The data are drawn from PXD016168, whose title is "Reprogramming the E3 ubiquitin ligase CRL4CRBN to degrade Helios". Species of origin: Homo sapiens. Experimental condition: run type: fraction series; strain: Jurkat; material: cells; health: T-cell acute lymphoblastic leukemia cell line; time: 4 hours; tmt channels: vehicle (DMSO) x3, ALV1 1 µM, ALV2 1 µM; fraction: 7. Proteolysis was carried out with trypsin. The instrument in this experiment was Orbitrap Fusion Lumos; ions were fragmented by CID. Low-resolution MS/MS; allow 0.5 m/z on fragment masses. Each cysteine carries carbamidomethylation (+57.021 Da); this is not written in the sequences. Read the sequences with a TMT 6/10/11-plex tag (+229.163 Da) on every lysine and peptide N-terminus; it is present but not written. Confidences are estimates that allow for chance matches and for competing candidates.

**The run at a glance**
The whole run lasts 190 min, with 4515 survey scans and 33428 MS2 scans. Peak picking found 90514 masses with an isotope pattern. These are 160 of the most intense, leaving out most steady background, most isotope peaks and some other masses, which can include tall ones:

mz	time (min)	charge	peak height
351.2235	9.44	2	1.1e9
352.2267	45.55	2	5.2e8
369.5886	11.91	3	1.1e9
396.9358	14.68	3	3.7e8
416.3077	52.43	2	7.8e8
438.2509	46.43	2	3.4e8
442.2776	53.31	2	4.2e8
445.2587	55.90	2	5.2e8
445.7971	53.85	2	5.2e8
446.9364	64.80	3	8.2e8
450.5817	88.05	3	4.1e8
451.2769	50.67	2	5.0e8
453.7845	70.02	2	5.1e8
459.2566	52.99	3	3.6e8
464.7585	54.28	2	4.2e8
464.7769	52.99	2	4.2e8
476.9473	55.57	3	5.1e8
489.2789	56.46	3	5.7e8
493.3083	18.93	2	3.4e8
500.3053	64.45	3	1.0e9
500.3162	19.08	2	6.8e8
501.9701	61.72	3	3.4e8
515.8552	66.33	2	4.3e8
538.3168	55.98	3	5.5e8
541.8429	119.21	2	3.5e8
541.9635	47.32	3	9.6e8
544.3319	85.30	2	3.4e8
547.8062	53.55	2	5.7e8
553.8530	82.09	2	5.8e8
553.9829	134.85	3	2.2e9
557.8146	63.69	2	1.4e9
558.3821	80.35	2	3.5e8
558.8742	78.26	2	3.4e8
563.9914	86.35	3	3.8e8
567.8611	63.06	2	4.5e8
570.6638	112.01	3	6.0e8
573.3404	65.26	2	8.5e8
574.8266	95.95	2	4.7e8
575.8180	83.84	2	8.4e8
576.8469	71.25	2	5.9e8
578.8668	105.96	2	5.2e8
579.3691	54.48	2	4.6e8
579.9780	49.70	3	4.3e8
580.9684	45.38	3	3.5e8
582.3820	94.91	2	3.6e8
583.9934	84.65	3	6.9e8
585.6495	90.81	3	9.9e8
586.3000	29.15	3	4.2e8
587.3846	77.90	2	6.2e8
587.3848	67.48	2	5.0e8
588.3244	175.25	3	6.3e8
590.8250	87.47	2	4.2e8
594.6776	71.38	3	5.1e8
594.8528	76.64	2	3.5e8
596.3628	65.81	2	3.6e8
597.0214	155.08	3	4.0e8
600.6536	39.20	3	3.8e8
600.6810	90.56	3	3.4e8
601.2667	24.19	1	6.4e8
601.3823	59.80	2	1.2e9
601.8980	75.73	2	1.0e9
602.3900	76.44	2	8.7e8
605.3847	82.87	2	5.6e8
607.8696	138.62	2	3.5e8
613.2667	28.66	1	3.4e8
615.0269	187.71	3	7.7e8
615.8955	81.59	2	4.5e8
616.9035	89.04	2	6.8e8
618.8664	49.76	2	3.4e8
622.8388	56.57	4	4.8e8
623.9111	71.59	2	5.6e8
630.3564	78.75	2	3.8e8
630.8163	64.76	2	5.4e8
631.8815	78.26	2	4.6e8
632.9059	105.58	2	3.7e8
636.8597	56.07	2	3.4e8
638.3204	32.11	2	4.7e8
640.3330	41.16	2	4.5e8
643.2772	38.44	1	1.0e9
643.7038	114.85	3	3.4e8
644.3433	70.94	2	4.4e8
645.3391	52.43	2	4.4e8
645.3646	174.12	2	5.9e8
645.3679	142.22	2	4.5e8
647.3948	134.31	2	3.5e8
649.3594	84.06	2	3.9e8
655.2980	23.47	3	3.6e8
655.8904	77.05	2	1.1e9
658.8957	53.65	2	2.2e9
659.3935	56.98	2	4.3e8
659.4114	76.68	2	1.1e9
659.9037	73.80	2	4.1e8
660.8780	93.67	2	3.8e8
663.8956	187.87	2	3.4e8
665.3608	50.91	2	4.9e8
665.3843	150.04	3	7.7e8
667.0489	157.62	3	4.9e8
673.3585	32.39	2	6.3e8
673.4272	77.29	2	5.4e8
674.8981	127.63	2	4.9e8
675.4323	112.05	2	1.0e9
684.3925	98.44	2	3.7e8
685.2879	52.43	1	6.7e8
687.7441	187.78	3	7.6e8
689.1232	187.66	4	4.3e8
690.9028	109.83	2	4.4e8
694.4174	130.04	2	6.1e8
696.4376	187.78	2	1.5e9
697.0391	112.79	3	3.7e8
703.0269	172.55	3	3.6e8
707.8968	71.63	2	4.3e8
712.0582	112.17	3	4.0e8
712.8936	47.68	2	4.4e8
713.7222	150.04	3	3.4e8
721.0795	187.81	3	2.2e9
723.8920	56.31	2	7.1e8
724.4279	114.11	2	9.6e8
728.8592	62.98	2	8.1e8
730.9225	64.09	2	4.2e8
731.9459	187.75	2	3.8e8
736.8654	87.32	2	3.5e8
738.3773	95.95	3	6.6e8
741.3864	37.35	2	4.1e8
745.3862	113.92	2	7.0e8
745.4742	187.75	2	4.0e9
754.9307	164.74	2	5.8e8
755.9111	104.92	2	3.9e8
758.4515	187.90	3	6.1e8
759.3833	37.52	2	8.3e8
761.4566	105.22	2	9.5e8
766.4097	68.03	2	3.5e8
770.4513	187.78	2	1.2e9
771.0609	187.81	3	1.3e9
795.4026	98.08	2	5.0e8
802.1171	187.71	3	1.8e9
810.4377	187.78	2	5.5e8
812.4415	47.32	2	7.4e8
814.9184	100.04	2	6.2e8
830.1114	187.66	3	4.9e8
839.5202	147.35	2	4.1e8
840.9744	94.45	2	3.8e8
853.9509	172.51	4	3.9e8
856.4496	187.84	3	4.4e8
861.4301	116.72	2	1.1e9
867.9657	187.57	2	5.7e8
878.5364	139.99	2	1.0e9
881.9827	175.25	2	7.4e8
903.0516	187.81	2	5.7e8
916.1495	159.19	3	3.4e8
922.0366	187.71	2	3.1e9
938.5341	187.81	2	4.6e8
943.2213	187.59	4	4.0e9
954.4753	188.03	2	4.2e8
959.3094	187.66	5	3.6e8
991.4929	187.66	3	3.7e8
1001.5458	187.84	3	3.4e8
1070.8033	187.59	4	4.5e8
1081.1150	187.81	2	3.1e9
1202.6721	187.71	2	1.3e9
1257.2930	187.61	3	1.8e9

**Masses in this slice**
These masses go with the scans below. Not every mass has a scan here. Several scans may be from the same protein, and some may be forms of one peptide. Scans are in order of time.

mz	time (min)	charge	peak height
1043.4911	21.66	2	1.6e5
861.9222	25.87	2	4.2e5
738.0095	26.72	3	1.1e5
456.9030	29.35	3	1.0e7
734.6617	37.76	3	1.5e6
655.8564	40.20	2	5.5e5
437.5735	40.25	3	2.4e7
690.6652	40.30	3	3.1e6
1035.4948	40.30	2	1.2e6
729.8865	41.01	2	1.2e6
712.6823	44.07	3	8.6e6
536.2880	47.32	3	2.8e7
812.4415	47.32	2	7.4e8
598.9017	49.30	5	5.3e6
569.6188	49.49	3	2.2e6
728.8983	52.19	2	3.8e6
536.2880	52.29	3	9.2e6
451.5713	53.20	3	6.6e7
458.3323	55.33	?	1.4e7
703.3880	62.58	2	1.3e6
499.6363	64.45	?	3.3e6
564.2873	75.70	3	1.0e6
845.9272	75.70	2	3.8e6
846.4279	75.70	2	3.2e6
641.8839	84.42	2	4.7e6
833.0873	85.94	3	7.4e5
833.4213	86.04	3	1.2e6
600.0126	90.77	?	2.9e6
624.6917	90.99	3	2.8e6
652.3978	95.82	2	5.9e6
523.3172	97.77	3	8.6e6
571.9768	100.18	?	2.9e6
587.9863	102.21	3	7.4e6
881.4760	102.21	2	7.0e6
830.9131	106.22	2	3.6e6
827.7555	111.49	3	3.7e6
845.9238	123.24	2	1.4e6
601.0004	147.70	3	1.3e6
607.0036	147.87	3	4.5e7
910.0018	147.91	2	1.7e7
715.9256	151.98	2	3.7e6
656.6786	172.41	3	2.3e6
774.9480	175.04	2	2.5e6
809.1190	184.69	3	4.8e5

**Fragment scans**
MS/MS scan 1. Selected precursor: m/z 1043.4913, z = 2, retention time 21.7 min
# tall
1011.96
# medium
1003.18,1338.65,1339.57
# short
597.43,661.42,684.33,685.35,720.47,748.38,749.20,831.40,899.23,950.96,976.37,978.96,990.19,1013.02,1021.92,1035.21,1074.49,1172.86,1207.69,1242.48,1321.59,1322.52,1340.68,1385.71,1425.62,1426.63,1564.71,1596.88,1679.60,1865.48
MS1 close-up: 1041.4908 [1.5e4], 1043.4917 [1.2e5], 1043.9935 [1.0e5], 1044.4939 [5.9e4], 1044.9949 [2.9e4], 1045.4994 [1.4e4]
Peak labels:
m/z 1338.65: y13
m/z 748.38: b5
m/z 1425.62: y14
m/z 661.42: b4
m/z 749.20: b5 M+1
Rank 1: NM[Oxidation]GLSPPASSTSTSSTCR
Confidence: tentative
Runners-up: none found

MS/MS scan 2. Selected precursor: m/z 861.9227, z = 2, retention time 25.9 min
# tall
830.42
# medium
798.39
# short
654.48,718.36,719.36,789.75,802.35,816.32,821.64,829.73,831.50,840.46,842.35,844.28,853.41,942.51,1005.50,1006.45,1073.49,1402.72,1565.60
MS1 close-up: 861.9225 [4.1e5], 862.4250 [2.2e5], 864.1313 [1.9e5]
Peak labels:
m/z 798.39: b5-NH3
m/z 718.36: b4
Rank 1: NM[Oxidation]QVPQESLEM[Oxidation]R
Confidence: tentative
Runners-up: none found

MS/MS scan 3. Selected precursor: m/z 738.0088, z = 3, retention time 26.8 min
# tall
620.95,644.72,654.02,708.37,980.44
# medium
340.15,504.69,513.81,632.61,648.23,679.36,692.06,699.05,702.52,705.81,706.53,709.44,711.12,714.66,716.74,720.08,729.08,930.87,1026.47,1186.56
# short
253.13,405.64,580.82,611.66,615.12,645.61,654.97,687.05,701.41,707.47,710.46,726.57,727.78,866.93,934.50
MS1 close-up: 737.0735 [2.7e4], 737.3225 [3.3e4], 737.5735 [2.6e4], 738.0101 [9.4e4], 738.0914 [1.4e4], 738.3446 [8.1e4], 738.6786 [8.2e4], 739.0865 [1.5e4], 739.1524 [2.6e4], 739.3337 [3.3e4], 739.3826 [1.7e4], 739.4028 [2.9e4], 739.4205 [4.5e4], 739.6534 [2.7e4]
Peak labels:
m/z 654.02: b16(3+)
m/z 708.37: b17(3+)
m/z 620.95: b15(3+)
m/z 980.44: b16(2+)
m/z 513.81: b8(2+)
m/z 648.23: b16-H2O(3+)
m/z 1186.56: y10
m/z 930.87: b15(2+)
m/z 1026.47: b8
m/z 340.15: b5(2+)
m/z 866.93: b14(2+)
m/z 405.64: b6(2+)
m/z 253.13: y2
Rank 1: GPGTHMSEPPHNNM[Oxidation]QVYA
Confidence: good
Runners-up: none found

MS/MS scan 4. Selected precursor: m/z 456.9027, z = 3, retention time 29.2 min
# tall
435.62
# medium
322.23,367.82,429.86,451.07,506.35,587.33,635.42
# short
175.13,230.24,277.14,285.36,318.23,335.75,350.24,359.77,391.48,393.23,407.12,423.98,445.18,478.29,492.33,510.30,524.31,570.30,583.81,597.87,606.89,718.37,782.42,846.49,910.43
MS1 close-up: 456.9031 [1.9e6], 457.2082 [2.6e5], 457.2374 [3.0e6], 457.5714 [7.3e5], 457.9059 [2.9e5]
Peak labels:
m/z 635.42: b3
m/z 451.07: precursor-H2O(3+)
m/z 506.35: b2
m/z 322.23: y2
m/z 367.82: y5(2+)
m/z 587.33: y4
m/z 524.31: b6(2+)
m/z 285.36: y4-H2O(2+)
m/z 393.23: b1
m/z 230.24: y3(2+)
m/z 782.42: b4
Rank 1: YIEM[Oxidation]QHFR
Confidence: firm
Runners-up: none found

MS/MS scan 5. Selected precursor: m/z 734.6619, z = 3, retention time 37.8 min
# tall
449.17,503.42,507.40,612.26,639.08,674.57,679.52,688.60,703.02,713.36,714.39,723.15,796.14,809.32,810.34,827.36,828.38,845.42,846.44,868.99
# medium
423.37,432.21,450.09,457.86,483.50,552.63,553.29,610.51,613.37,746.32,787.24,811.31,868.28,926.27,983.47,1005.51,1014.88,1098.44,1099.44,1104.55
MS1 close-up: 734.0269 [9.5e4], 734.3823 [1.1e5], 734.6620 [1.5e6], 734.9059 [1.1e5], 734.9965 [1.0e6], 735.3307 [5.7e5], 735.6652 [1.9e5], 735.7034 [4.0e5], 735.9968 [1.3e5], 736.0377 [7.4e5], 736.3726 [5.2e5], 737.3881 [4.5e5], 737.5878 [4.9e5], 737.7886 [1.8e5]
Peak labels:
m/z 688.60: b11(2+)
m/z 639.08: b10(2+)
m/z 827.36: y6
m/z 796.14: b13(2+)
m/z 845.42: b6
m/z 828.38: y6 M+1
m/z 449.17: y3
m/z 713.36: y5
m/z 846.44: b6 M+1
m/z 612.26: y4
m/z 809.32: y6-H2O
m/z 679.52: y11(2+) or b11-H2O(2+)
m/z 1098.44: y9
m/z 1005.51: b7 or b16-H2O(2+)
m/z 552.63: b8(2+)
m/z 1104.55: b8
m/z 423.37: b6(2+)
m/z 1099.44: y9 M+1
m/z 1014.88: b16(2+)
m/z 746.32: b5
m/z 610.51: b9(2+)
m/z 613.37: y4 M+1
m/z 450.09: y3 M+1
m/z 432.21: y3-NH3
m/z 983.47: y8
Rank 1: CQNGGVCVDGVNTYNCR
Confidence: firm
Runners-up: none found

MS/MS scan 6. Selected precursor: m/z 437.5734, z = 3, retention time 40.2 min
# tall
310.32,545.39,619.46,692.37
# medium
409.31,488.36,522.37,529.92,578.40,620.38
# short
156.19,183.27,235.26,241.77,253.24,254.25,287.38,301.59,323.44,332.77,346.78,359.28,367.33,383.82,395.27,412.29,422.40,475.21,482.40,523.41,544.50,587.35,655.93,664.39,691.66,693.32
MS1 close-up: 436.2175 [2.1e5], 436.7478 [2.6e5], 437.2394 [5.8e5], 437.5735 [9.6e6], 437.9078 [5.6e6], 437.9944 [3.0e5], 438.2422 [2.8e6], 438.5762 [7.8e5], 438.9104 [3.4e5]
Peak labels:
m/z 310.32: y5(2+)
m/z 619.46: y5
m/z 545.39: b3
m/z 692.37: b4
m/z 522.37: y4
m/z 409.31: y3
m/z 529.92: b7(2+)
m/z 578.40: b8(2+)
m/z 620.38: y5 M+1
m/z 488.36: b2
m/z 693.32: b4 M+1
m/z 383.82: y6(2+)
m/z 412.29: y7(2+)
m/z 253.24: y2
m/z 523.41: y4 M+1
Rank 1: EEGFPIRPH
Confidence: firm
Runners-up: none found

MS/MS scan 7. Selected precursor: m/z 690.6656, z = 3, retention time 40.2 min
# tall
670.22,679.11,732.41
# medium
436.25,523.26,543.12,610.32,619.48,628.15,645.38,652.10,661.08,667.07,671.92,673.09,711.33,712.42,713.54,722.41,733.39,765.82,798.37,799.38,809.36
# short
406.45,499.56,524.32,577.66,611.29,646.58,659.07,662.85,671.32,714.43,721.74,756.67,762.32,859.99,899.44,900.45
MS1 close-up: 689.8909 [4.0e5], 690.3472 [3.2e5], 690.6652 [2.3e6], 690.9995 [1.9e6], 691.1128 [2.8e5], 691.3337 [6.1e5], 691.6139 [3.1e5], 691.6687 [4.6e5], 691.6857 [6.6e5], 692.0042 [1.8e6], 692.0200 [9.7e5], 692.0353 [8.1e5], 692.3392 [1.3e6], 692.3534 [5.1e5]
Peak labels:
m/z 670.22: y13(2+)
m/z 732.41: b5
m/z 733.39: b5 M+1
m/z 523.26: y4
m/z 798.37: y7
m/z 610.32: y5
m/z 543.12: b9(2+)
m/z 711.33: y6
m/z 645.38: b4
m/z 713.54: y14(2+)
m/z 436.25: y3
m/z 712.42: y6 M+1
m/z 611.29: y5 M+1
m/z 524.32: y4 M+1
m/z 899.44: y8
Rank 1: NMGLSPPASSTSTSSTCR
Confidence: good
Runners-up: none found

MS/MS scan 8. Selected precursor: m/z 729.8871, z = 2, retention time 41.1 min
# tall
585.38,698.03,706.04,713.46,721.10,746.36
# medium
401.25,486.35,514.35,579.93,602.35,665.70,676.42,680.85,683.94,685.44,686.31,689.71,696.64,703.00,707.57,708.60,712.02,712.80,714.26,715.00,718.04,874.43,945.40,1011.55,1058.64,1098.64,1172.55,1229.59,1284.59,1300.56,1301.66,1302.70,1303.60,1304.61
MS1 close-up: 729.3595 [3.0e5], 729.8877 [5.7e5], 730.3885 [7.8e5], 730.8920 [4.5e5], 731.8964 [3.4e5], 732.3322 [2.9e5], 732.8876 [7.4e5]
Peak labels:
m/z 713.46: b5
m/z 746.36: y7
m/z 721.10: precursor-H2O(2+)
m/z 585.38: b4
m/z 945.40: y9
m/z 874.43: y8
m/z 514.35: b3
m/z 1058.64: y10
m/z 685.44: a5
m/z 401.25: b2
m/z 486.35: a3
m/z 1098.64: b10
m/z 1172.55: y11
m/z 1284.59: b11
m/z 1011.55: b9
Rank 1: GNLAQPGGSSWR
Confidence: firm
Runners-up: none found

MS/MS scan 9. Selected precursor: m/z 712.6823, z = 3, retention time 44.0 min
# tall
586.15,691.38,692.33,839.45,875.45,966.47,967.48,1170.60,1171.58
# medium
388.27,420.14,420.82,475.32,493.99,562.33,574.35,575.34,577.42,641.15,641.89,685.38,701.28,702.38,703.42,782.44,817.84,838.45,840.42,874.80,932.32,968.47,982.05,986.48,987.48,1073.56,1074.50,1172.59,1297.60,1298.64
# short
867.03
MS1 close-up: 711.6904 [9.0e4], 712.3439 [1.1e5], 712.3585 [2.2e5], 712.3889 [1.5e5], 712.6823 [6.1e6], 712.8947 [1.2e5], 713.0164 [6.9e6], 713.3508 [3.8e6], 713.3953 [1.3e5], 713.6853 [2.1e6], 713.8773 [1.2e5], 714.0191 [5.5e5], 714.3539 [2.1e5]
Peak labels:
m/z 586.15: y10(2+)
m/z 691.38: b5
m/z 966.47: b7
m/z 967.48: b7 M+1
m/z 839.45: y7
m/z 1170.60: y10
m/z 692.33: b5 M+1
m/z 702.38: y6
m/z 838.45: b6
m/z 388.27: y3
m/z 574.35: y5
m/z 840.42: y7 M+1
m/z 420.14: y7(2+) or b6(2+)
m/z 703.42: y6 M+1
m/z 1298.64: y11
m/z 562.33: b4
m/z 575.34: y5 M+1
m/z 493.99: y8(2+)
m/z 1073.56: y9
m/z 986.48: y8
m/z 475.32: b3
m/z 685.38: y6-NH3
m/z 874.80: b14(2+)
m/z 1297.60: b10
m/z 867.03: y15(2+)
Rank 1: SSASEFQPSFHQADNVR
Confidence: firm
Runners-up: none found

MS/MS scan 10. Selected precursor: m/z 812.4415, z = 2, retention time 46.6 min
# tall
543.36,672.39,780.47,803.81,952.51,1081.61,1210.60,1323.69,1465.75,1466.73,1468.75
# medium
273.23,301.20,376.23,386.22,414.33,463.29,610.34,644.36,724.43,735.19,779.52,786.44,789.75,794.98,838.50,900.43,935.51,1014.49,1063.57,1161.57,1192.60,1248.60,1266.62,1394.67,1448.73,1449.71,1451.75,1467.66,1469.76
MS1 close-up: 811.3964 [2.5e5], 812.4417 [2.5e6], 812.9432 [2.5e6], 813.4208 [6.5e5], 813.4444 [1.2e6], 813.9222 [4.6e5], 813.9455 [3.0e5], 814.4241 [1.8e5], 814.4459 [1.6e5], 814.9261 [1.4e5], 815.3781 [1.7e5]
Peak labels:
m/z 803.81: precursor-H2O(2+)
m/z 1210.60: y8
m/z 952.51: y6
m/z 1081.61: y7
m/z 543.36: b3
m/z 672.39: b4
m/z 1323.69: y9
m/z 463.29: y2
m/z 1161.57: b8
m/z 414.33: b2
m/z 610.34: y3
m/z 1014.49: b7
m/z 301.20: b1
m/z 838.50: y5
m/z 786.44: b5
m/z 376.23: y1
m/z 1248.60: b9
m/z 900.43: b6
m/z 724.43: y4
m/z 386.22: a2
m/z 935.51: y6-NH3
m/z 1192.60: y8-H2O
m/z 273.23: a1
m/z 1063.57: y7-H2O
m/z 644.36: a4
Rank 1: AIEENNNFSK
Confidence: fair
Runners-up: ALEENNNFSK, speculative

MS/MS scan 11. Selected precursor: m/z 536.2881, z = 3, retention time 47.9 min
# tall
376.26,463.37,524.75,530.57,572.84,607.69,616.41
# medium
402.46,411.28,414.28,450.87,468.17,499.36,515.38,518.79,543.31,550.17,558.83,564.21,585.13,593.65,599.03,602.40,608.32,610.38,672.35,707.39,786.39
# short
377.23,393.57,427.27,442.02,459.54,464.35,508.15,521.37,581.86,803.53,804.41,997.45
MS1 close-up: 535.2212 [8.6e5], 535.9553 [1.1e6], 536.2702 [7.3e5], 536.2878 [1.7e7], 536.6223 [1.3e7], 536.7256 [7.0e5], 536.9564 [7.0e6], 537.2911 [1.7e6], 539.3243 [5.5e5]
Peak labels:
m/z 376.26: y1
m/z 463.37: y2
m/z 572.84: b8(2+)
m/z 616.41: b9(2+)
m/z 530.57: precursor-H2O(3+)
m/z 499.36: b7(2+)
m/z 450.87: b6(2+)
m/z 414.28: b2
m/z 543.31: b3
m/z 564.21: b8-H2O(2+) or b8-NH3(2+)
m/z 786.39: b5
m/z 672.35: b4
m/z 610.38: y3
m/z 411.28: y5(2+)
m/z 707.39: y4
m/z 515.38: a3
m/z 468.17: y6(2+)
m/z 997.45: b7
m/z 377.23: y1 M+1
m/z 464.35: y2 M+1
Rank 1: AIEENNN[Ammonia-loss]FSK
Confidence: tentative
Runners-up: ALEENNN[Ammonia-loss]FSK, speculative; AIEENN[Ammonia-loss]NFSK, speculative

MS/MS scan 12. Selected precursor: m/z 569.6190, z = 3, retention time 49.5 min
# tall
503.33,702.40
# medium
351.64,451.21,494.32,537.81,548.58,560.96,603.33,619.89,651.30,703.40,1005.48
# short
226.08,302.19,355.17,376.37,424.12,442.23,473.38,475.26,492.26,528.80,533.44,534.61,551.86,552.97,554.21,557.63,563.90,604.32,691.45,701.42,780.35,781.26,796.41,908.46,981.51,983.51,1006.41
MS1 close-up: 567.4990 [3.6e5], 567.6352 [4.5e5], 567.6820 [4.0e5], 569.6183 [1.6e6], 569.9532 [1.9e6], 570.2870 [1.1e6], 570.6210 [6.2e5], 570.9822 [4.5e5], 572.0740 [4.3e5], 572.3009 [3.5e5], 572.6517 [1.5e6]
Peak labels:
m/z 503.33: y8(2+)
m/z 702.40: b4
m/z 1005.48: y8
m/z 603.33: b3
m/z 351.64: b4(2+)
m/z 494.32: y8-H2O(2+)
m/z 651.30: y5
m/z 619.89: b9-H2O(2+)
m/z 703.40: b4 M+1
m/z 451.21: y3
m/z 780.35: y6
m/z 528.80: b7(2+)
m/z 552.97: y9(2+)
m/z 1006.41: y8 M+1
m/z 226.08: y3(2+)
m/z 475.26: b2
m/z 604.32: b3 M+1
m/z 781.26: y6 M+1
m/z 908.46: y7
Rank 1: NMQVPQESLEM[Oxidation]R
Confidence: firm
Runners-up: none found

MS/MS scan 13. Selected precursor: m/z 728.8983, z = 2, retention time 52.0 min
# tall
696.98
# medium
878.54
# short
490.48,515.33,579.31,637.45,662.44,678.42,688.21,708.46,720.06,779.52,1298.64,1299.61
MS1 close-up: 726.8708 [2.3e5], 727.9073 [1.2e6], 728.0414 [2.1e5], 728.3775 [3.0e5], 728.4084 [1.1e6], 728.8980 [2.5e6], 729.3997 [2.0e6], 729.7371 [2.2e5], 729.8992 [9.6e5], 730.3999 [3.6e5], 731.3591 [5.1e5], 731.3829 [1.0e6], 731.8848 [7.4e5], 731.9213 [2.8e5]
Peak labels:
m/z 878.54: y6
m/z 579.31: b3
m/z 720.06: precursor-H2O(2+)
m/z 779.52: y5
m/z 637.45: y3
m/z 708.46: y4
m/z 678.42: b4
Rank 1: SM[Oxidation]DVAAFNK
Confidence: good
Runners-up: none found

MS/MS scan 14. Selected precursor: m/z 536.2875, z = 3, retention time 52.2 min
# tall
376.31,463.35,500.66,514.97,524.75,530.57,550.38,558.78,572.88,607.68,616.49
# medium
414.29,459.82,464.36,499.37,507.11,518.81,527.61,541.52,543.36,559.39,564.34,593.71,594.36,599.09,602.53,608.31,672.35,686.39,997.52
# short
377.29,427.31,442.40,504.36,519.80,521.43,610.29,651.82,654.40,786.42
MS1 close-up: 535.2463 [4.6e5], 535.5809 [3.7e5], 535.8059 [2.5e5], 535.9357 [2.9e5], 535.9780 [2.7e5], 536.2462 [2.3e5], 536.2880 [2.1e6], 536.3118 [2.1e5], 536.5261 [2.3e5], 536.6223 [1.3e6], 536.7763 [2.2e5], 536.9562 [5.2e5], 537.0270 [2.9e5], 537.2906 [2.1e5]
Peak labels:
m/z 463.35: y2
m/z 572.88: b8(2+)
m/z 376.31: y1
m/z 530.57: precursor-H2O(3+)
m/z 616.49: b9(2+)
m/z 672.35: b4
m/z 414.29: b2
m/z 543.36: b3
m/z 499.37: b7(2+)
m/z 997.52: b7
m/z 464.36: y2 M+1
m/z 786.42: b5
m/z 442.40: b6(2+)
m/z 377.29: y1 M+1
m/z 610.29: y3
Rank 1: AIEENN[Ammonia-loss]NFSK
Confidence: speculative
Runners-up: ALEENN[Ammonia-loss]NFSK, speculative; AIEENNN[Ammonia-loss]FSK, speculative; AIEEN[Ammonia-loss]NNFSK, speculative

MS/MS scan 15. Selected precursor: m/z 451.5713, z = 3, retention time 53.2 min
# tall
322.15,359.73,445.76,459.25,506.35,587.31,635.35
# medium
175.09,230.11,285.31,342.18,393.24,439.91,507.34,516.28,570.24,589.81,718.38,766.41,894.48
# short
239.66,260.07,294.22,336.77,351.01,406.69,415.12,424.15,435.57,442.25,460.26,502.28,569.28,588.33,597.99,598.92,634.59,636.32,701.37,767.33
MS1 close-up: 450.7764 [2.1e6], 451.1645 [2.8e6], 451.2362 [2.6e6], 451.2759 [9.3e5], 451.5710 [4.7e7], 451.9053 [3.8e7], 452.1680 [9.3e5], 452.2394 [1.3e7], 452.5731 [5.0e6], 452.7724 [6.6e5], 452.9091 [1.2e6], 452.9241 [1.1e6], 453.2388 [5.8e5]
Relative to scan 4, this peptide measures about 15.99 Da lighter. Shared peaks include scan 4's b1, b2, b3, y2, y3(2+) and y4. Moved by the same mass, divided by the ion's charge: that scan's b4 to 766.41, b6(2+) to 516.28, y5(2+) to 359.73.
Peak labels:
m/z 635.35: b3
m/z 445.76: precursor-H2O(3+)
m/z 459.25: y3
m/z 359.73: y5(2+)
m/z 587.31: y4
m/z 322.15: y2
m/z 506.35: b2
m/z 766.41: b4
m/z 894.48: b5
m/z 516.28: b6(2+)
m/z 285.31: y4-H2O(2+)
m/z 230.11: y3(2+)
m/z 718.38: y5
m/z 570.24: y4-NH3
m/z 393.24: b1
m/z 175.09: y1
m/z 589.81: b7(2+)
m/z 424.15: y6(2+)
m/z 636.32: b3 M+1
m/z 701.37: y5-NH3
m/z 460.26: y3 M+1
m/z 588.33: y4 M+1
m/z 767.33: b4 M+1
m/z 294.22: y4(2+)
m/z 442.25: y3-NH3
Rank 1: YIEMQHFR
Confidence: firm
Runners-up: none found

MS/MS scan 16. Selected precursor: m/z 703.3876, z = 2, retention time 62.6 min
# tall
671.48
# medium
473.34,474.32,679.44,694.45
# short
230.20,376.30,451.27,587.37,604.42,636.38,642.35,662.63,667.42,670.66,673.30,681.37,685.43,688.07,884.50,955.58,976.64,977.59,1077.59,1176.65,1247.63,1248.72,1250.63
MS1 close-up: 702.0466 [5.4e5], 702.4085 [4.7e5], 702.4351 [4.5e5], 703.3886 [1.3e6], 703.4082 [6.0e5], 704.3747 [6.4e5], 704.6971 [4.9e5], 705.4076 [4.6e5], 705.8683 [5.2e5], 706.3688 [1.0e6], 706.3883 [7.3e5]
Peak labels:
m/z 694.45: precursor-H2O(2+)
m/z 884.50: b7
m/z 955.58: b8
Rank 1: TANALALAM[Oxidation]ER
Confidence: tentative
Runners-up: none found

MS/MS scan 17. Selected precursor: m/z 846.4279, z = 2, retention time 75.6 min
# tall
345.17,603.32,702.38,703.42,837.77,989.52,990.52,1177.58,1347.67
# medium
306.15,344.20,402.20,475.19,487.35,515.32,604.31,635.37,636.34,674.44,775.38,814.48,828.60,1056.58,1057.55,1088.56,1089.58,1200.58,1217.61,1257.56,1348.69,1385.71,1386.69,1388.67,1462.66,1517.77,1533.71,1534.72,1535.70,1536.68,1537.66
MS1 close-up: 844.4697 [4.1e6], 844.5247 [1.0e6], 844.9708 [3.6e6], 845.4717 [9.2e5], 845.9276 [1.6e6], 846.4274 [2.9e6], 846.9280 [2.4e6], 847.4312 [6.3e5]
Against scan 12, the neutral mass is about 14.99 Da lighter. Shared peaks include that scan's b2, b3 and b4. Moved by the same mass: scan 12's y8 to 990.52.
Peak labels:
m/z 990.52: y8
m/z 603.32: b3
m/z 702.38: b4
m/z 837.77: precursor-H2O(2+)
m/z 1348.69: y11
m/z 1386.69: b10
m/z 604.31: b3 M+1
m/z 1217.61: y10
m/z 1517.77: b11
m/z 1089.58: y9
m/z 306.15: y2
m/z 344.20: b1
m/z 635.37: y5
m/z 674.44: a4
m/z 1057.55: b7
m/z 475.19: b2
m/z 1200.58: y10-NH3
m/z 1257.56: b9
Rank 1: NMQVPQ[Deamidated]ESLEMR
Confidence: tentative
Runners-up: NMQVPQESLEMR isolated at M+1, speculative; NMQ[Deamidated]VPQESLEMR, speculative

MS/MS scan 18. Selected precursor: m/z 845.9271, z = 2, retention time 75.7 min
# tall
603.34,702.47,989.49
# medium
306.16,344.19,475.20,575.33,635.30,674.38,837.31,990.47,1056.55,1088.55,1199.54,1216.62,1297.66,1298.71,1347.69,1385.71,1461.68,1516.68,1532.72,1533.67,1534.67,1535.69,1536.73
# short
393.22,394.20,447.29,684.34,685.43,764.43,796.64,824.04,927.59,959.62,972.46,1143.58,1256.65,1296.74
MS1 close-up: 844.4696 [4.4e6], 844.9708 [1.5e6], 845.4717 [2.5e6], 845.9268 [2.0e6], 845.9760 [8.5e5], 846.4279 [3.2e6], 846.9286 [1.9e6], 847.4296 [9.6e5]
Compared with scan 12, this peptide measures about 16.00 Da lighter. Recurring here: that scan's b2, b3 and b4. Moved by the same mass: that scan's y5 to 635.30, y6 to 764.43, y8 to 989.49.
Peak labels:
m/z 989.49: y8
m/z 702.47: b4
m/z 603.34: b3
m/z 1385.71: b10
m/z 635.30: y5
m/z 1088.55: y9
m/z 1056.55: b7
m/z 1347.69: y11
m/z 1216.62: y10
m/z 674.38: a4 or y11(2+)
m/z 306.16: y2
m/z 475.20: b2
m/z 344.19: b1
m/z 1516.68: b11
m/z 575.33: a3
m/z 1199.54: y10-NH3
m/z 990.47: y8 M+1
m/z 1256.65: b9
m/z 447.29: a2
m/z 764.43: y6
m/z 684.34: b4-H2O
m/z 972.46: y8-NH3
m/z 1143.58: b8
m/z 927.59: b6
Rank 1: NMQVPQESLEMR
Confidence: firm
Runners-up: none found

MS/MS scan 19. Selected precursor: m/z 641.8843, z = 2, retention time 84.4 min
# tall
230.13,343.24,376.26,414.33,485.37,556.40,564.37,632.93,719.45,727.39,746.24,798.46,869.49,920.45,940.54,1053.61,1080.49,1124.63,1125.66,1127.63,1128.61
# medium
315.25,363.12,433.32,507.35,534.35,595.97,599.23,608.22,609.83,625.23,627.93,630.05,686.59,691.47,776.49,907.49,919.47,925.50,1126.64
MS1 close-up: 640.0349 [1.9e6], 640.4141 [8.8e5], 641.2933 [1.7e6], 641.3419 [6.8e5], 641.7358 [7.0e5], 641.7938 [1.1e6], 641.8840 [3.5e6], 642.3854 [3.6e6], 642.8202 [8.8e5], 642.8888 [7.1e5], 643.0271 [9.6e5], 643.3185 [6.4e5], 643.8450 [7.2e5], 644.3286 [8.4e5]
Peak labels:
m/z 940.54: y7
m/z 869.49: y6
m/z 564.37: y3
m/z 556.40: b4
m/z 727.39: y4
m/z 798.46: y5
m/z 485.37: b3
m/z 414.33: b2
m/z 343.24: b1
m/z 719.45: b5
m/z 632.93: precursor-H2O(2+)
m/z 376.26: y1
m/z 315.25: a1
m/z 776.49: b6
m/z 907.49: b7
m/z 507.35: y2
m/z 691.47: a5
Rank 1: LAAAYGMK
Confidence: firm
Runners-up: none found

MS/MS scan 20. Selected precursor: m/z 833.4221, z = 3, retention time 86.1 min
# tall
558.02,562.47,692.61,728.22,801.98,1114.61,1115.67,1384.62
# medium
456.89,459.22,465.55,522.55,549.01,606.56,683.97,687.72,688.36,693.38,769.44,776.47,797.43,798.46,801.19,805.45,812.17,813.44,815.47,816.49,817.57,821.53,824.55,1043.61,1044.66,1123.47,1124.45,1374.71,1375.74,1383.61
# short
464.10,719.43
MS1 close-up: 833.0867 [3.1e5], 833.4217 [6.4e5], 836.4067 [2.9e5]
Peak labels:
m/z 692.61: y12(2+)
m/z 558.02: b9(2+)
m/z 1114.61: b9
m/z 562.47: y10(2+)
m/z 1115.67: b9 M+1
m/z 728.22: y13(2+)
m/z 1383.61: y12
m/z 815.47: b6-H2O
m/z 1123.47: y10
m/z 522.55: b8(2+)
m/z 606.56: b10(2+)
m/z 1043.61: b8
m/z 816.49: b6-H2O M+1
m/z 1374.71: b11
m/z 688.36: b11(2+)
m/z 805.45: a6
m/z 1044.66: b8 M+1
m/z 821.53: b14-H2O(2+)
m/z 464.10: y4
Rank 1: QLSSTSPLAPYPTSQM[Oxidation]VSSDR isolated at M+1
Confidence: good
Runners-up: none found

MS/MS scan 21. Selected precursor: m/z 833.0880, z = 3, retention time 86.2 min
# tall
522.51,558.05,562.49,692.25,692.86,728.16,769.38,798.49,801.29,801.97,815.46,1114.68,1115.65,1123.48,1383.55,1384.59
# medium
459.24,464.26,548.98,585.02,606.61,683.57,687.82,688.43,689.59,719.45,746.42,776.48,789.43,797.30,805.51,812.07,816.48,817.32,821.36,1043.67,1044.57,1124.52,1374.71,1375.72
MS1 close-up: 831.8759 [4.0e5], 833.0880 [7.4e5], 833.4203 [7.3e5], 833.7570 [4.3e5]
Peak labels:
m/z 558.05: b9(2+) or b3
m/z 1114.68: b9
m/z 692.25: y12(2+)
m/z 562.49: y10(2+)
m/z 1115.65: b9 M+1
m/z 728.16: y13(2+)
m/z 1383.55: y12
m/z 1123.48: y10
m/z 522.51: b8(2+)
m/z 815.46: b6-H2O
m/z 1124.52: y10 M+1
m/z 1043.67: b8
m/z 816.48: b6-H2O M+1
m/z 805.51: a6
m/z 606.61: b10(2+)
m/z 1374.71: b11
m/z 687.82: b11(2+)
m/z 1044.57: b8 M+1
m/z 821.36: y7-NH3 or b14-H2O(2+)
m/z 464.26: y4
m/z 746.42: b5
m/z 683.57: y12-H2O(2+)
Rank 1: QLSSTSPLAPYPTSQM[Oxidation]VSSDR
Confidence: good
Runners-up: none found

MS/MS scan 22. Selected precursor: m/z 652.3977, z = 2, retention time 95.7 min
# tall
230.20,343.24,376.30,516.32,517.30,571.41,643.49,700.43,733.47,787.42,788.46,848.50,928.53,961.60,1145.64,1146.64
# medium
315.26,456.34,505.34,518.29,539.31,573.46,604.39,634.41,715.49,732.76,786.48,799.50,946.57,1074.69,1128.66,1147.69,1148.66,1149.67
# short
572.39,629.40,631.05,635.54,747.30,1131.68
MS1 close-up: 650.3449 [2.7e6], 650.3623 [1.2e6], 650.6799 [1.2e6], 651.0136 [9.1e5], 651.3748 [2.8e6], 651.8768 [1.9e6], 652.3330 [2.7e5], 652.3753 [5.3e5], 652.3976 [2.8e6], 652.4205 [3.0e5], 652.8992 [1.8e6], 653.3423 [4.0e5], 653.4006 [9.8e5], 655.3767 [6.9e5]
Peak labels:
m/z 571.41: b3
m/z 733.47: y4
m/z 961.60: y6
m/z 376.30: y1
m/z 848.50: y5
m/z 343.24: b1
m/z 928.53: b6
m/z 643.49: precursor-H2O(2+)
m/z 700.43: b4
m/z 604.39: y3
m/z 505.34: y2
m/z 456.34: b2
m/z 799.50: b5
m/z 315.26: a1
m/z 715.49: y4-H2O
m/z 572.39: b3 M+1
Rank 1: ILDEVEK
Confidence: firm
Runners-up: none found

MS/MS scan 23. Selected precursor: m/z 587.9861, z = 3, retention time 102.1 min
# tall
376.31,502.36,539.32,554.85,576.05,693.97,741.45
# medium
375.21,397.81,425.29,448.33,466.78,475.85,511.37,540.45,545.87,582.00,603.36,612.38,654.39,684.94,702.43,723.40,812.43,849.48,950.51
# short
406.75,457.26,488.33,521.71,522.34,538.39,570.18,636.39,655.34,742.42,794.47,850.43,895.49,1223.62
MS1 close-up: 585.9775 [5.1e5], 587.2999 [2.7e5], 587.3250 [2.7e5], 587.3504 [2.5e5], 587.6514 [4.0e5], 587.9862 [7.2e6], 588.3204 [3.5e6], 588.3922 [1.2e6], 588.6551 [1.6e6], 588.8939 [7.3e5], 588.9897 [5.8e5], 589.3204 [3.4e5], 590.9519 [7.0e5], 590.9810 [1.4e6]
Peak labels:
m/z 502.36: b3
m/z 539.32: y2
m/z 376.31: y1
m/z 741.45: y4
m/z 693.97: b11(2+)
m/z 554.85: b9(2+)
m/z 654.39: y3
m/z 511.37: b8(2+)
m/z 475.85: b7(2+)
m/z 849.48: b6
m/z 466.78: b7-H2O(2+)
m/z 612.38: b10(2+)
m/z 702.43: b5
m/z 603.36: b10-H2O(2+)
m/z 425.29: b6(2+)
m/z 545.87: b9-H2O(2+)
m/z 448.33: y6-H2O(2+)
m/z 684.94: b11-H2O(2+)
m/z 540.45: y2 M+1
m/z 950.51: b7
m/z 723.40: y4-H2O
m/z 812.43: y5
m/z 794.47: y5-H2O
m/z 742.42: y4 M+1
m/z 457.26: y6(2+)
m/z 895.49: y6-H2O
m/z 406.75: y5(2+)
m/z 850.43: b6 M+1
m/z 1223.62: b10
m/z 655.34: y3 M+1
m/z 636.39: y3-H2O
Rank 1: NSASLFTASDYK
Confidence: firm
Runners-up: none found

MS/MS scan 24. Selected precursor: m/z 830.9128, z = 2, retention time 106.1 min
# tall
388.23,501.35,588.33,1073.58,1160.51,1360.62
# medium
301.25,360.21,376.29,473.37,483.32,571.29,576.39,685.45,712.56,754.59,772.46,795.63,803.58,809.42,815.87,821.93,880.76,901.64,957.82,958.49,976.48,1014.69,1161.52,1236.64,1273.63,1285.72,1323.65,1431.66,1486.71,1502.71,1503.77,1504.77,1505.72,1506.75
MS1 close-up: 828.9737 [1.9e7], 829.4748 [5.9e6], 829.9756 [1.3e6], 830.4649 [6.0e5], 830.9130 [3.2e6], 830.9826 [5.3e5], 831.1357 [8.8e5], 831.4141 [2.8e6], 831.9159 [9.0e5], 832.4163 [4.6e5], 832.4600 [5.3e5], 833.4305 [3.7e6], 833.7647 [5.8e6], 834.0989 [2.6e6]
Peak labels:
m/z 588.33: y4
m/z 1073.58: b8
m/z 1160.51: y9
m/z 501.35: b3
m/z 1360.62: y11
m/z 388.23: b2
m/z 821.93: precursor-H2O(2+)
m/z 473.37: a3
m/z 1236.64: b9
m/z 301.25: b1
m/z 1273.63: y10
m/z 1323.65: b10
m/z 483.32: b3-H2O
m/z 772.46: b6
m/z 1161.52: y9 M+1
m/z 360.21: a2
m/z 754.59: b6-H2O
m/z 571.29: y4-NH3
m/z 1486.71: b11
m/z 976.48: y7
m/z 685.45: b5
Rank 1: ASLPSSWDYSYR
Confidence: firm
Runners-up: none found

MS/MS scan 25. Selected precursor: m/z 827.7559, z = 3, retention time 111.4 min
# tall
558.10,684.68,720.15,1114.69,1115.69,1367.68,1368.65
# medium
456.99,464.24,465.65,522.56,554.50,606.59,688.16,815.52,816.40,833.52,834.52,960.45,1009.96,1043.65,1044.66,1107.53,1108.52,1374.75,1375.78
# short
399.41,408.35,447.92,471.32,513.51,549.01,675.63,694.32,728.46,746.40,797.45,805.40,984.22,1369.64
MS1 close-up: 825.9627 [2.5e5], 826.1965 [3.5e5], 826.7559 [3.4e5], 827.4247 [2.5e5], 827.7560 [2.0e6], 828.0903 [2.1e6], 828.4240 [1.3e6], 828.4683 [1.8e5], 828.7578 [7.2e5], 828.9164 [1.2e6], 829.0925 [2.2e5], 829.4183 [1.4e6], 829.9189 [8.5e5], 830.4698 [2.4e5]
Relative to scan 21, the neutral mass is about 16.00 Da lighter. The peaks in common include scan 21's b5, b8, b8(2+), b9, b10(2+), b11, b11(2+) and y4. Moved by the same mass, divided by the ion's charge: that scan's y10 to 1107.53, y10(2+) to 554.50, y12 to 1367.68, y12(2+) to 684.68, y13(2+) to 720.15.
Peak labels:
m/z 684.68: y12(2+)
m/z 558.10: b9(2+)
m/z 1114.69: b9
m/z 1367.68: y12
m/z 1115.69: b9 M+1
m/z 720.15: y13(2+)
m/z 554.50: y10(2+)
m/z 522.56: b8(2+)
m/z 1107.53: y10
m/z 1108.52: y10 M+1
m/z 688.16: b11(2+)
m/z 1009.96: b17(2+)
m/z 833.52: b6
m/z 1043.65: b8
m/z 464.24: y4
m/z 815.52: b6-H2O
m/z 606.59: b10(2+)
m/z 1374.75: b11
m/z 834.52: b6 M+1
m/z 746.40: b5
m/z 471.32: b2
m/z 728.46: b5-H2O
m/z 694.32: y6
Rank 1: QLSSTSPLAPYPTSQMVSSDR
Confidence: firm
Runners-up: none found

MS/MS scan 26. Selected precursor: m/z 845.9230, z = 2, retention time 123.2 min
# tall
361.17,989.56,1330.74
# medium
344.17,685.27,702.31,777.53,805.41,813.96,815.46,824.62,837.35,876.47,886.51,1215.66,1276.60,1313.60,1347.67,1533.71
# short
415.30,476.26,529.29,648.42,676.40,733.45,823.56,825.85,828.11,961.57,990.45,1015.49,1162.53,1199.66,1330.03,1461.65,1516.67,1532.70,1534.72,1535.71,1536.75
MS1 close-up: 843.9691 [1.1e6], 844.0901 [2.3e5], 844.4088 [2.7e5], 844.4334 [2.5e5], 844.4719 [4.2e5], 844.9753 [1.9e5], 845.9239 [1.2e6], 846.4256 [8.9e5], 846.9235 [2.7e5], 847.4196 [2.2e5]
Peak labels:
m/z 1330.74: b10
m/z 361.17: y2
m/z 989.56: b7
m/z 805.41: b5
m/z 702.31: y5
m/z 876.47: b6
m/z 886.51: y7
m/z 1313.60: b10-NH3
m/z 1215.66: b9
m/z 1347.67: y11
m/z 685.27: y5-NH3
m/z 777.53: a5
m/z 1276.60: y10
m/z 815.46: y6
m/z 529.29: b3
m/z 1162.53: y9
m/z 676.40: b4
m/z 1015.49: y8
m/z 476.26: y3
m/z 961.57: a7
m/z 990.45: b7 M+1
m/z 1516.67: b11
m/z 415.30: b2
m/z 648.42: a4
Rank 1: NANFEALPEDWR
Confidence: firm
Runners-up: none found

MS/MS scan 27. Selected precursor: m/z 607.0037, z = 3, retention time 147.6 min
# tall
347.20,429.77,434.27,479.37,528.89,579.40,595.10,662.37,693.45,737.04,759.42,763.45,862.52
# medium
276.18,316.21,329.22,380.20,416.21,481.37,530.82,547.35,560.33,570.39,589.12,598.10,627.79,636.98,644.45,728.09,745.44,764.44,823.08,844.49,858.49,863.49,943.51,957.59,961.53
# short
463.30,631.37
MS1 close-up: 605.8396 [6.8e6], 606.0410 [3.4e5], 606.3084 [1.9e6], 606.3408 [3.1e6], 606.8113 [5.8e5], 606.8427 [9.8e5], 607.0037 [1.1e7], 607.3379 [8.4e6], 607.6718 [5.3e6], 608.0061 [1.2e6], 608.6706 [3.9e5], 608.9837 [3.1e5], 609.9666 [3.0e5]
Peak labels:
m/z 479.37: b8(2+)
m/z 737.04: b13(2+)
m/z 528.89: b9(2+)
m/z 763.45: y7
m/z 429.77: b7(2+)
m/z 693.45: b12(2+)
m/z 579.40: b10(2+)
m/z 862.52: y8
m/z 347.20: y3
m/z 662.37: y6
m/z 434.27: y4
m/z 595.10: y11(2+)
m/z 759.42: b6
m/z 636.98: b11(2+)
m/z 858.49: b7
m/z 961.53: y9
m/z 823.08: b15(2+)
m/z 547.35: y5
m/z 570.39: b10-H2O(2+)
m/z 276.18: y2
m/z 380.20: b6(2+)
m/z 728.09: b13-H2O(2+)
m/z 957.59: b8
m/z 481.37: y9(2+)
m/z 844.49: y8-H2O
m/z 745.44: y7-H2O
m/z 560.33: b4
m/z 316.21: b5(2+)
m/z 627.79: b11-H2O(2+)
m/z 644.45: y6-H2O
m/z 329.22: y3-H2O
m/z 764.44: y7 M+1
m/z 416.21: y4-H2O
m/z 863.49: y8 M+1
m/z 530.82: y10(2+)
m/z 943.51: y9-H2O
m/z 631.37: b5
Rank 1: AMGAAQVVVTDLSATR
Confidence: firm
Runners-up: none found

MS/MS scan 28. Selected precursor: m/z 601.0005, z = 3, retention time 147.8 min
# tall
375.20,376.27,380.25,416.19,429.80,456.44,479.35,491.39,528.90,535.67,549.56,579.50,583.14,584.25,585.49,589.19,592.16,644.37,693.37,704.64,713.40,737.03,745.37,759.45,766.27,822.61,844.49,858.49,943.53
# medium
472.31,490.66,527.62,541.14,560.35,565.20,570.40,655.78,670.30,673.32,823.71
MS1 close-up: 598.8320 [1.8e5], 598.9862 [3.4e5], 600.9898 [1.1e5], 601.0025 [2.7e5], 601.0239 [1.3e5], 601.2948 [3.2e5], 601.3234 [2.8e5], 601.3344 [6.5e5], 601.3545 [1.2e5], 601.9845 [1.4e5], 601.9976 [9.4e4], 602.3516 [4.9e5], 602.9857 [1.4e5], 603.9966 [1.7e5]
Against scan 27, the neutral mass is about 18.01 Da lighter. The peaks in common include that scan's b6, b6(2+), b7, b8(2+), b9(2+), b10(2+), b12(2+) and b13(2+). Moved by the same mass: that scan's y4 to 416.19, y6 to 644.37, y7 to 745.37, y8 to 844.49, y9 to 943.53.
Peak labels:
m/z 479.35: b8(2+)
m/z 528.90: b9(2+)
m/z 844.49: y8
m/z 745.37: y7
m/z 759.45: b6
m/z 579.50: b10(2+)
m/z 737.03: b13(2+)
m/z 416.19: y4
m/z 943.53: y9
m/z 858.49: b7
m/z 644.37: y6
m/z 693.37: b12(2+)
m/z 380.25: b6(2+)
m/z 472.31: y9(2+)
m/z 570.40: b10-H2O(2+)
m/z 560.35: b4
Rank 1: AMGAAQVVVTDLSAT[Dehydrated]R
Confidence: fair
Runners-up: AMGAAQVVVTDLS[Dehydrated]ATR, speculative

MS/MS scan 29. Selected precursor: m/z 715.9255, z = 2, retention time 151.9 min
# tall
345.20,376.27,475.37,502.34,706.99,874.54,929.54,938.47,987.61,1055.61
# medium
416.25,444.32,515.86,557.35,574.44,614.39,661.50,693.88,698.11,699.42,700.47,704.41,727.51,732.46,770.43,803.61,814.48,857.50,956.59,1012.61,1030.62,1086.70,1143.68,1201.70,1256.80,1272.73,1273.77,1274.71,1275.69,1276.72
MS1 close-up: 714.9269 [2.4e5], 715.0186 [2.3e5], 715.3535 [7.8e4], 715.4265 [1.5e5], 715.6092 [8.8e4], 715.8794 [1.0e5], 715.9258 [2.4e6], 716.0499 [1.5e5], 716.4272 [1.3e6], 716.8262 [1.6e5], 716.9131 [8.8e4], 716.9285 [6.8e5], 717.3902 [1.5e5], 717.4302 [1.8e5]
Peak labels:
m/z 502.34: y4
m/z 929.54: b7
m/z 874.54: y8
m/z 706.99: precursor-H2O(2+)
m/z 987.61: y9
m/z 345.20: b1
m/z 1086.70: y10
m/z 557.35: b3
m/z 727.51: b5
m/z 614.39: b4
m/z 444.32: b2
m/z 1143.68: b9
m/z 1256.80: b10
m/z 857.50: y8-NH3
m/z 704.41: y6
m/z 1030.62: b8
m/z 416.25: a2
m/z 1012.61: b8-H2O
m/z 814.48: b6
Rank 1: DVLGISDTLIR
Confidence: firm
Runners-up: none found

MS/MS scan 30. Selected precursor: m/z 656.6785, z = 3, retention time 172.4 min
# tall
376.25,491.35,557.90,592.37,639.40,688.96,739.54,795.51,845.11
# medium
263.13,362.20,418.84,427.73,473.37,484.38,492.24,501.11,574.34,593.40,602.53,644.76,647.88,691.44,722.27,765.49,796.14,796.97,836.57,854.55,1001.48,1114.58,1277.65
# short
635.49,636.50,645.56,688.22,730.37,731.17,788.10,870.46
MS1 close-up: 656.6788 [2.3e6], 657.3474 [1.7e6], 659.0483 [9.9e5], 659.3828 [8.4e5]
Peak labels:
m/z 688.96: b9(2+)
m/z 739.54: b10(2+)
m/z 639.40: b8(2+)
m/z 592.37: y3
m/z 491.35: y2
m/z 557.90: b7(2+)
m/z 376.25: y1
m/z 1114.58: b7
m/z 854.55: y5
m/z 691.44: y4
m/z 1001.48: b6
m/z 492.24: y2 M+1
m/z 796.97: b11(2+)
m/z 574.34: y3-H2O
m/z 484.38: y6(2+)
m/z 593.40: y3 M+1
m/z 427.73: y5(2+)
m/z 473.37: y2-H2O
m/z 836.57: y5-H2O
m/z 1277.65: b8
m/z 730.37: b10-H2O(2+)
m/z 870.46: b5
Rank 1: YNFDTMIYVTDK
Confidence: firm
Runners-up: none found

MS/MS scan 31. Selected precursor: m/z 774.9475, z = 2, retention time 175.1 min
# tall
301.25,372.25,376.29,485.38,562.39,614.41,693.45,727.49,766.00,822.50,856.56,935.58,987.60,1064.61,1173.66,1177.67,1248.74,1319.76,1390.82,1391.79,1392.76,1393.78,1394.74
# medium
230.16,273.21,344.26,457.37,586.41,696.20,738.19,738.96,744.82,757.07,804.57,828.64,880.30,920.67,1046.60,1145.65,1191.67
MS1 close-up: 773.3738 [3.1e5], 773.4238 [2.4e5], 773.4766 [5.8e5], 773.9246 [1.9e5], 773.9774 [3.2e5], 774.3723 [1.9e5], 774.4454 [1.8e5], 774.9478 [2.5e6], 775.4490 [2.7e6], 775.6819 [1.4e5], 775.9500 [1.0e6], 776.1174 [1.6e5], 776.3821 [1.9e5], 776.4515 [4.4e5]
Peak labels:
m/z 856.56: b6
m/z 614.41: b4
m/z 935.58: y5
m/z 693.45: y3
m/z 987.60: b7
m/z 1064.61: y6
m/z 562.39: y2
m/z 822.50: y4
m/z 1248.74: y8
m/z 727.49: b5
m/z 372.25: b2
m/z 1177.67: y7
m/z 376.29: y1
m/z 485.38: b3
m/z 766.00: precursor-H2O(2+)
m/z 1173.66: b8
m/z 301.25: b1
m/z 1145.65: a8
m/z 586.41: a4
m/z 1046.60: y6-H2O
m/z 344.26: a2
m/z 273.21: a1
m/z 457.37: a3
m/z 828.64: a6
m/z 804.57: y4-H2O
Rank 1: AALELEMWK
Confidence: firm
Runners-up: none found

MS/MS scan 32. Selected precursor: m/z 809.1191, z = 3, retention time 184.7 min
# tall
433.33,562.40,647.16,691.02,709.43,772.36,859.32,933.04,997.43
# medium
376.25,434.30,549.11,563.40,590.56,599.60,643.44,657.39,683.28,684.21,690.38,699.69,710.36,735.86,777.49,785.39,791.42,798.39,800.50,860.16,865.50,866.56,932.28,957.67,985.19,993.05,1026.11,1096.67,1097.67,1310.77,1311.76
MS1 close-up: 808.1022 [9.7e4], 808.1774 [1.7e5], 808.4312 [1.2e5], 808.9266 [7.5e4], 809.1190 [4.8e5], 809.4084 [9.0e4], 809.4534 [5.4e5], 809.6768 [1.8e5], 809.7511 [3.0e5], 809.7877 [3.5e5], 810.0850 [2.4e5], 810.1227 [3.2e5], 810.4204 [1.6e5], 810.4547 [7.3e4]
Peak labels:
m/z 859.32: b14(2+)
m/z 433.33: y2
m/z 647.16: b10-H2O(2+)
m/z 709.43: y4
m/z 997.43: b7 or b16(2+)
m/z 562.40: y3
m/z 865.50: y6
m/z 590.56: b9-H2O(2+)
m/z 699.69: b11(2+)
m/z 1311.76: y10-H2O
m/z 710.36: y4 M+1
m/z 376.25: y1
m/z 599.60: b9(2+)
m/z 866.56: y6 M+1
m/z 690.38: b11-H2O(2+)
m/z 643.44: b4
m/z 434.30: y2 M+1
m/z 1096.67: b8
m/z 563.40: y3 M+1
m/z 1310.77: b10
m/z 800.50: b13-H2O(2+)
m/z 791.42: y5-NH3
Rank 1: TAQLPEQVTLSYGVFEGK
Confidence: firm
Runners-up: none found

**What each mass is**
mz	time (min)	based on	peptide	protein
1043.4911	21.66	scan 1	NM[Oxidation]GLSPPASSTSTSSTCR (uncertain)	CBX8, if the peptide is right
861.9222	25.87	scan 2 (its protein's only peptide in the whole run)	NM[Oxidation]QVPQESLEM[Oxidation]R (uncertain)	JADE3, if the peptide is right (rests on one peptide)
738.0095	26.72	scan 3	GPGTHMSEPPHNNM[Oxidation]QVYA	NOTCH2
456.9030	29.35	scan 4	YIEM[Oxidation]QHFR	DHX36
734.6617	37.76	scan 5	CQNGGVCVDGVNTYNCR	NOTCH2
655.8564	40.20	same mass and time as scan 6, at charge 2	EEGFPIRPH	LRPPRC
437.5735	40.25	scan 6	EEGFPIRPH	LRPPRC
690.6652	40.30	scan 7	NMGLSPPASSTSTSSTCR	CBX8
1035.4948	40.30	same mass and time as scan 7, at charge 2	NMGLSPPASSTSTSSTCR	CBX8
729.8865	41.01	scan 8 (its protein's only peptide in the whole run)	GNLAQPGGSSWR	SLC39A11 (rests on one peptide)
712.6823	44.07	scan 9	SSASEFQPSFHQADNVR	CRTC3
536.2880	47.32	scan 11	AIEENNN[Ammonia-loss]FSK (only a guess)	STMN1 (or a close relative), if the peptide is right
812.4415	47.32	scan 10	AIEENNNFSK (I or L uncertain)	STMN1 (or a close relative)
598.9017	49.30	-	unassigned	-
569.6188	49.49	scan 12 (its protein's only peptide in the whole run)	NMQVPQESLEM[Oxidation]R	JADE3 (rests on one peptide)
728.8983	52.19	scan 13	SM[Oxidation]DVAAFNK	EEF1B2
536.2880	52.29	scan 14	AIEENN[Ammonia-loss]NFSK (only a guess)	STMN1 (or a close relative), if the peptide is right
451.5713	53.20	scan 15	YIEMQHFR	DHX36
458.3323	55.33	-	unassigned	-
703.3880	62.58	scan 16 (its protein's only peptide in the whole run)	TANALALAM[Oxidation]ER (uncertain)	PSMB6, if the peptide is right (rests on one peptide)
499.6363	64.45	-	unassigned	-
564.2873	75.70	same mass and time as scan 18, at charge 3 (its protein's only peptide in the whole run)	NMQVPQESLEMR	JADE3 (rests on one peptide)
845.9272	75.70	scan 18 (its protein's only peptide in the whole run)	NMQVPQESLEMR	JADE3 (rests on one peptide)
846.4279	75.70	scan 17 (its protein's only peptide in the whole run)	NMQVPQ[Deamidated]ESLEMR (uncertain)	JADE3 (rests on one peptide)
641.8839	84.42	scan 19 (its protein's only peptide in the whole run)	LAAAYGMK	RAB39B (rests on one peptide)
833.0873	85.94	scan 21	QLSSTSPLAPYPTSQM[Oxidation]VSSDR	CRTC3
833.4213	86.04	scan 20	QLSSTSPLAPYPTSQM[Oxidation]VSSDR isolated at M+1	CRTC3
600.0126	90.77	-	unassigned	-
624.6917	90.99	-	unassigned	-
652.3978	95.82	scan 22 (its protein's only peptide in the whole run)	ILDEVEK	DENND2D (or a close relative) (rests on one peptide)
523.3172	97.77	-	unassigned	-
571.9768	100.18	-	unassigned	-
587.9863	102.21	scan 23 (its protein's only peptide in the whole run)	NSASLFTASDYK	MORF4L2 (rests on one peptide)
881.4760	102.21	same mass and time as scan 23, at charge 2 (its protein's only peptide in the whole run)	NSASLFTASDYK	MORF4L2 (rests on one peptide)
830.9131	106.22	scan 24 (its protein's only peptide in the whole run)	ASLPSSWDYSYR	TKT (rests on one peptide)
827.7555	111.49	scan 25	QLSSTSPLAPYPTSQMVSSDR	CRTC3
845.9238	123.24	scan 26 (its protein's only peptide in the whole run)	NANFEALPEDWR	FNBP4 (rests on one peptide)
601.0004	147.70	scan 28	AMGAAQVVVTDLSAT[Dehydrated]R (site uncertain)	SORD
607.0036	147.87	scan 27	AMGAAQVVVTDLSATR	SORD
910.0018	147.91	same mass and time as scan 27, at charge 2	AMGAAQVVVTDLSATR	SORD
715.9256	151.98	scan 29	DVLGISDTLIR	CTH
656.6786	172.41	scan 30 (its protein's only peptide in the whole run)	YNFDTMIYVTDK	RARS2 (rests on one peptide)
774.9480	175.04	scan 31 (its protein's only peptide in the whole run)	AALELEMWK	CEP120 (rests on one peptide)
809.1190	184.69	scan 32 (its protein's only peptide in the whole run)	TAQLPEQVTLSYGVFEGK	MFNG (rests on one peptide)

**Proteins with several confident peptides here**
- Scans 3 and 5: 2 peptides of Neurogenic locus notch homolog protein 2 (NOTCH2, Q04721). These scans cover residues 269-285 and 2454-2471 of its 2471 residues.
- Scans 9, 20, 21 and 25: 2 peptides of CREB-regulated transcription coactivator 3 (CRTC3, Q6UUV7). These scans cover residues 71-87 and 408-428 of its 619 residues.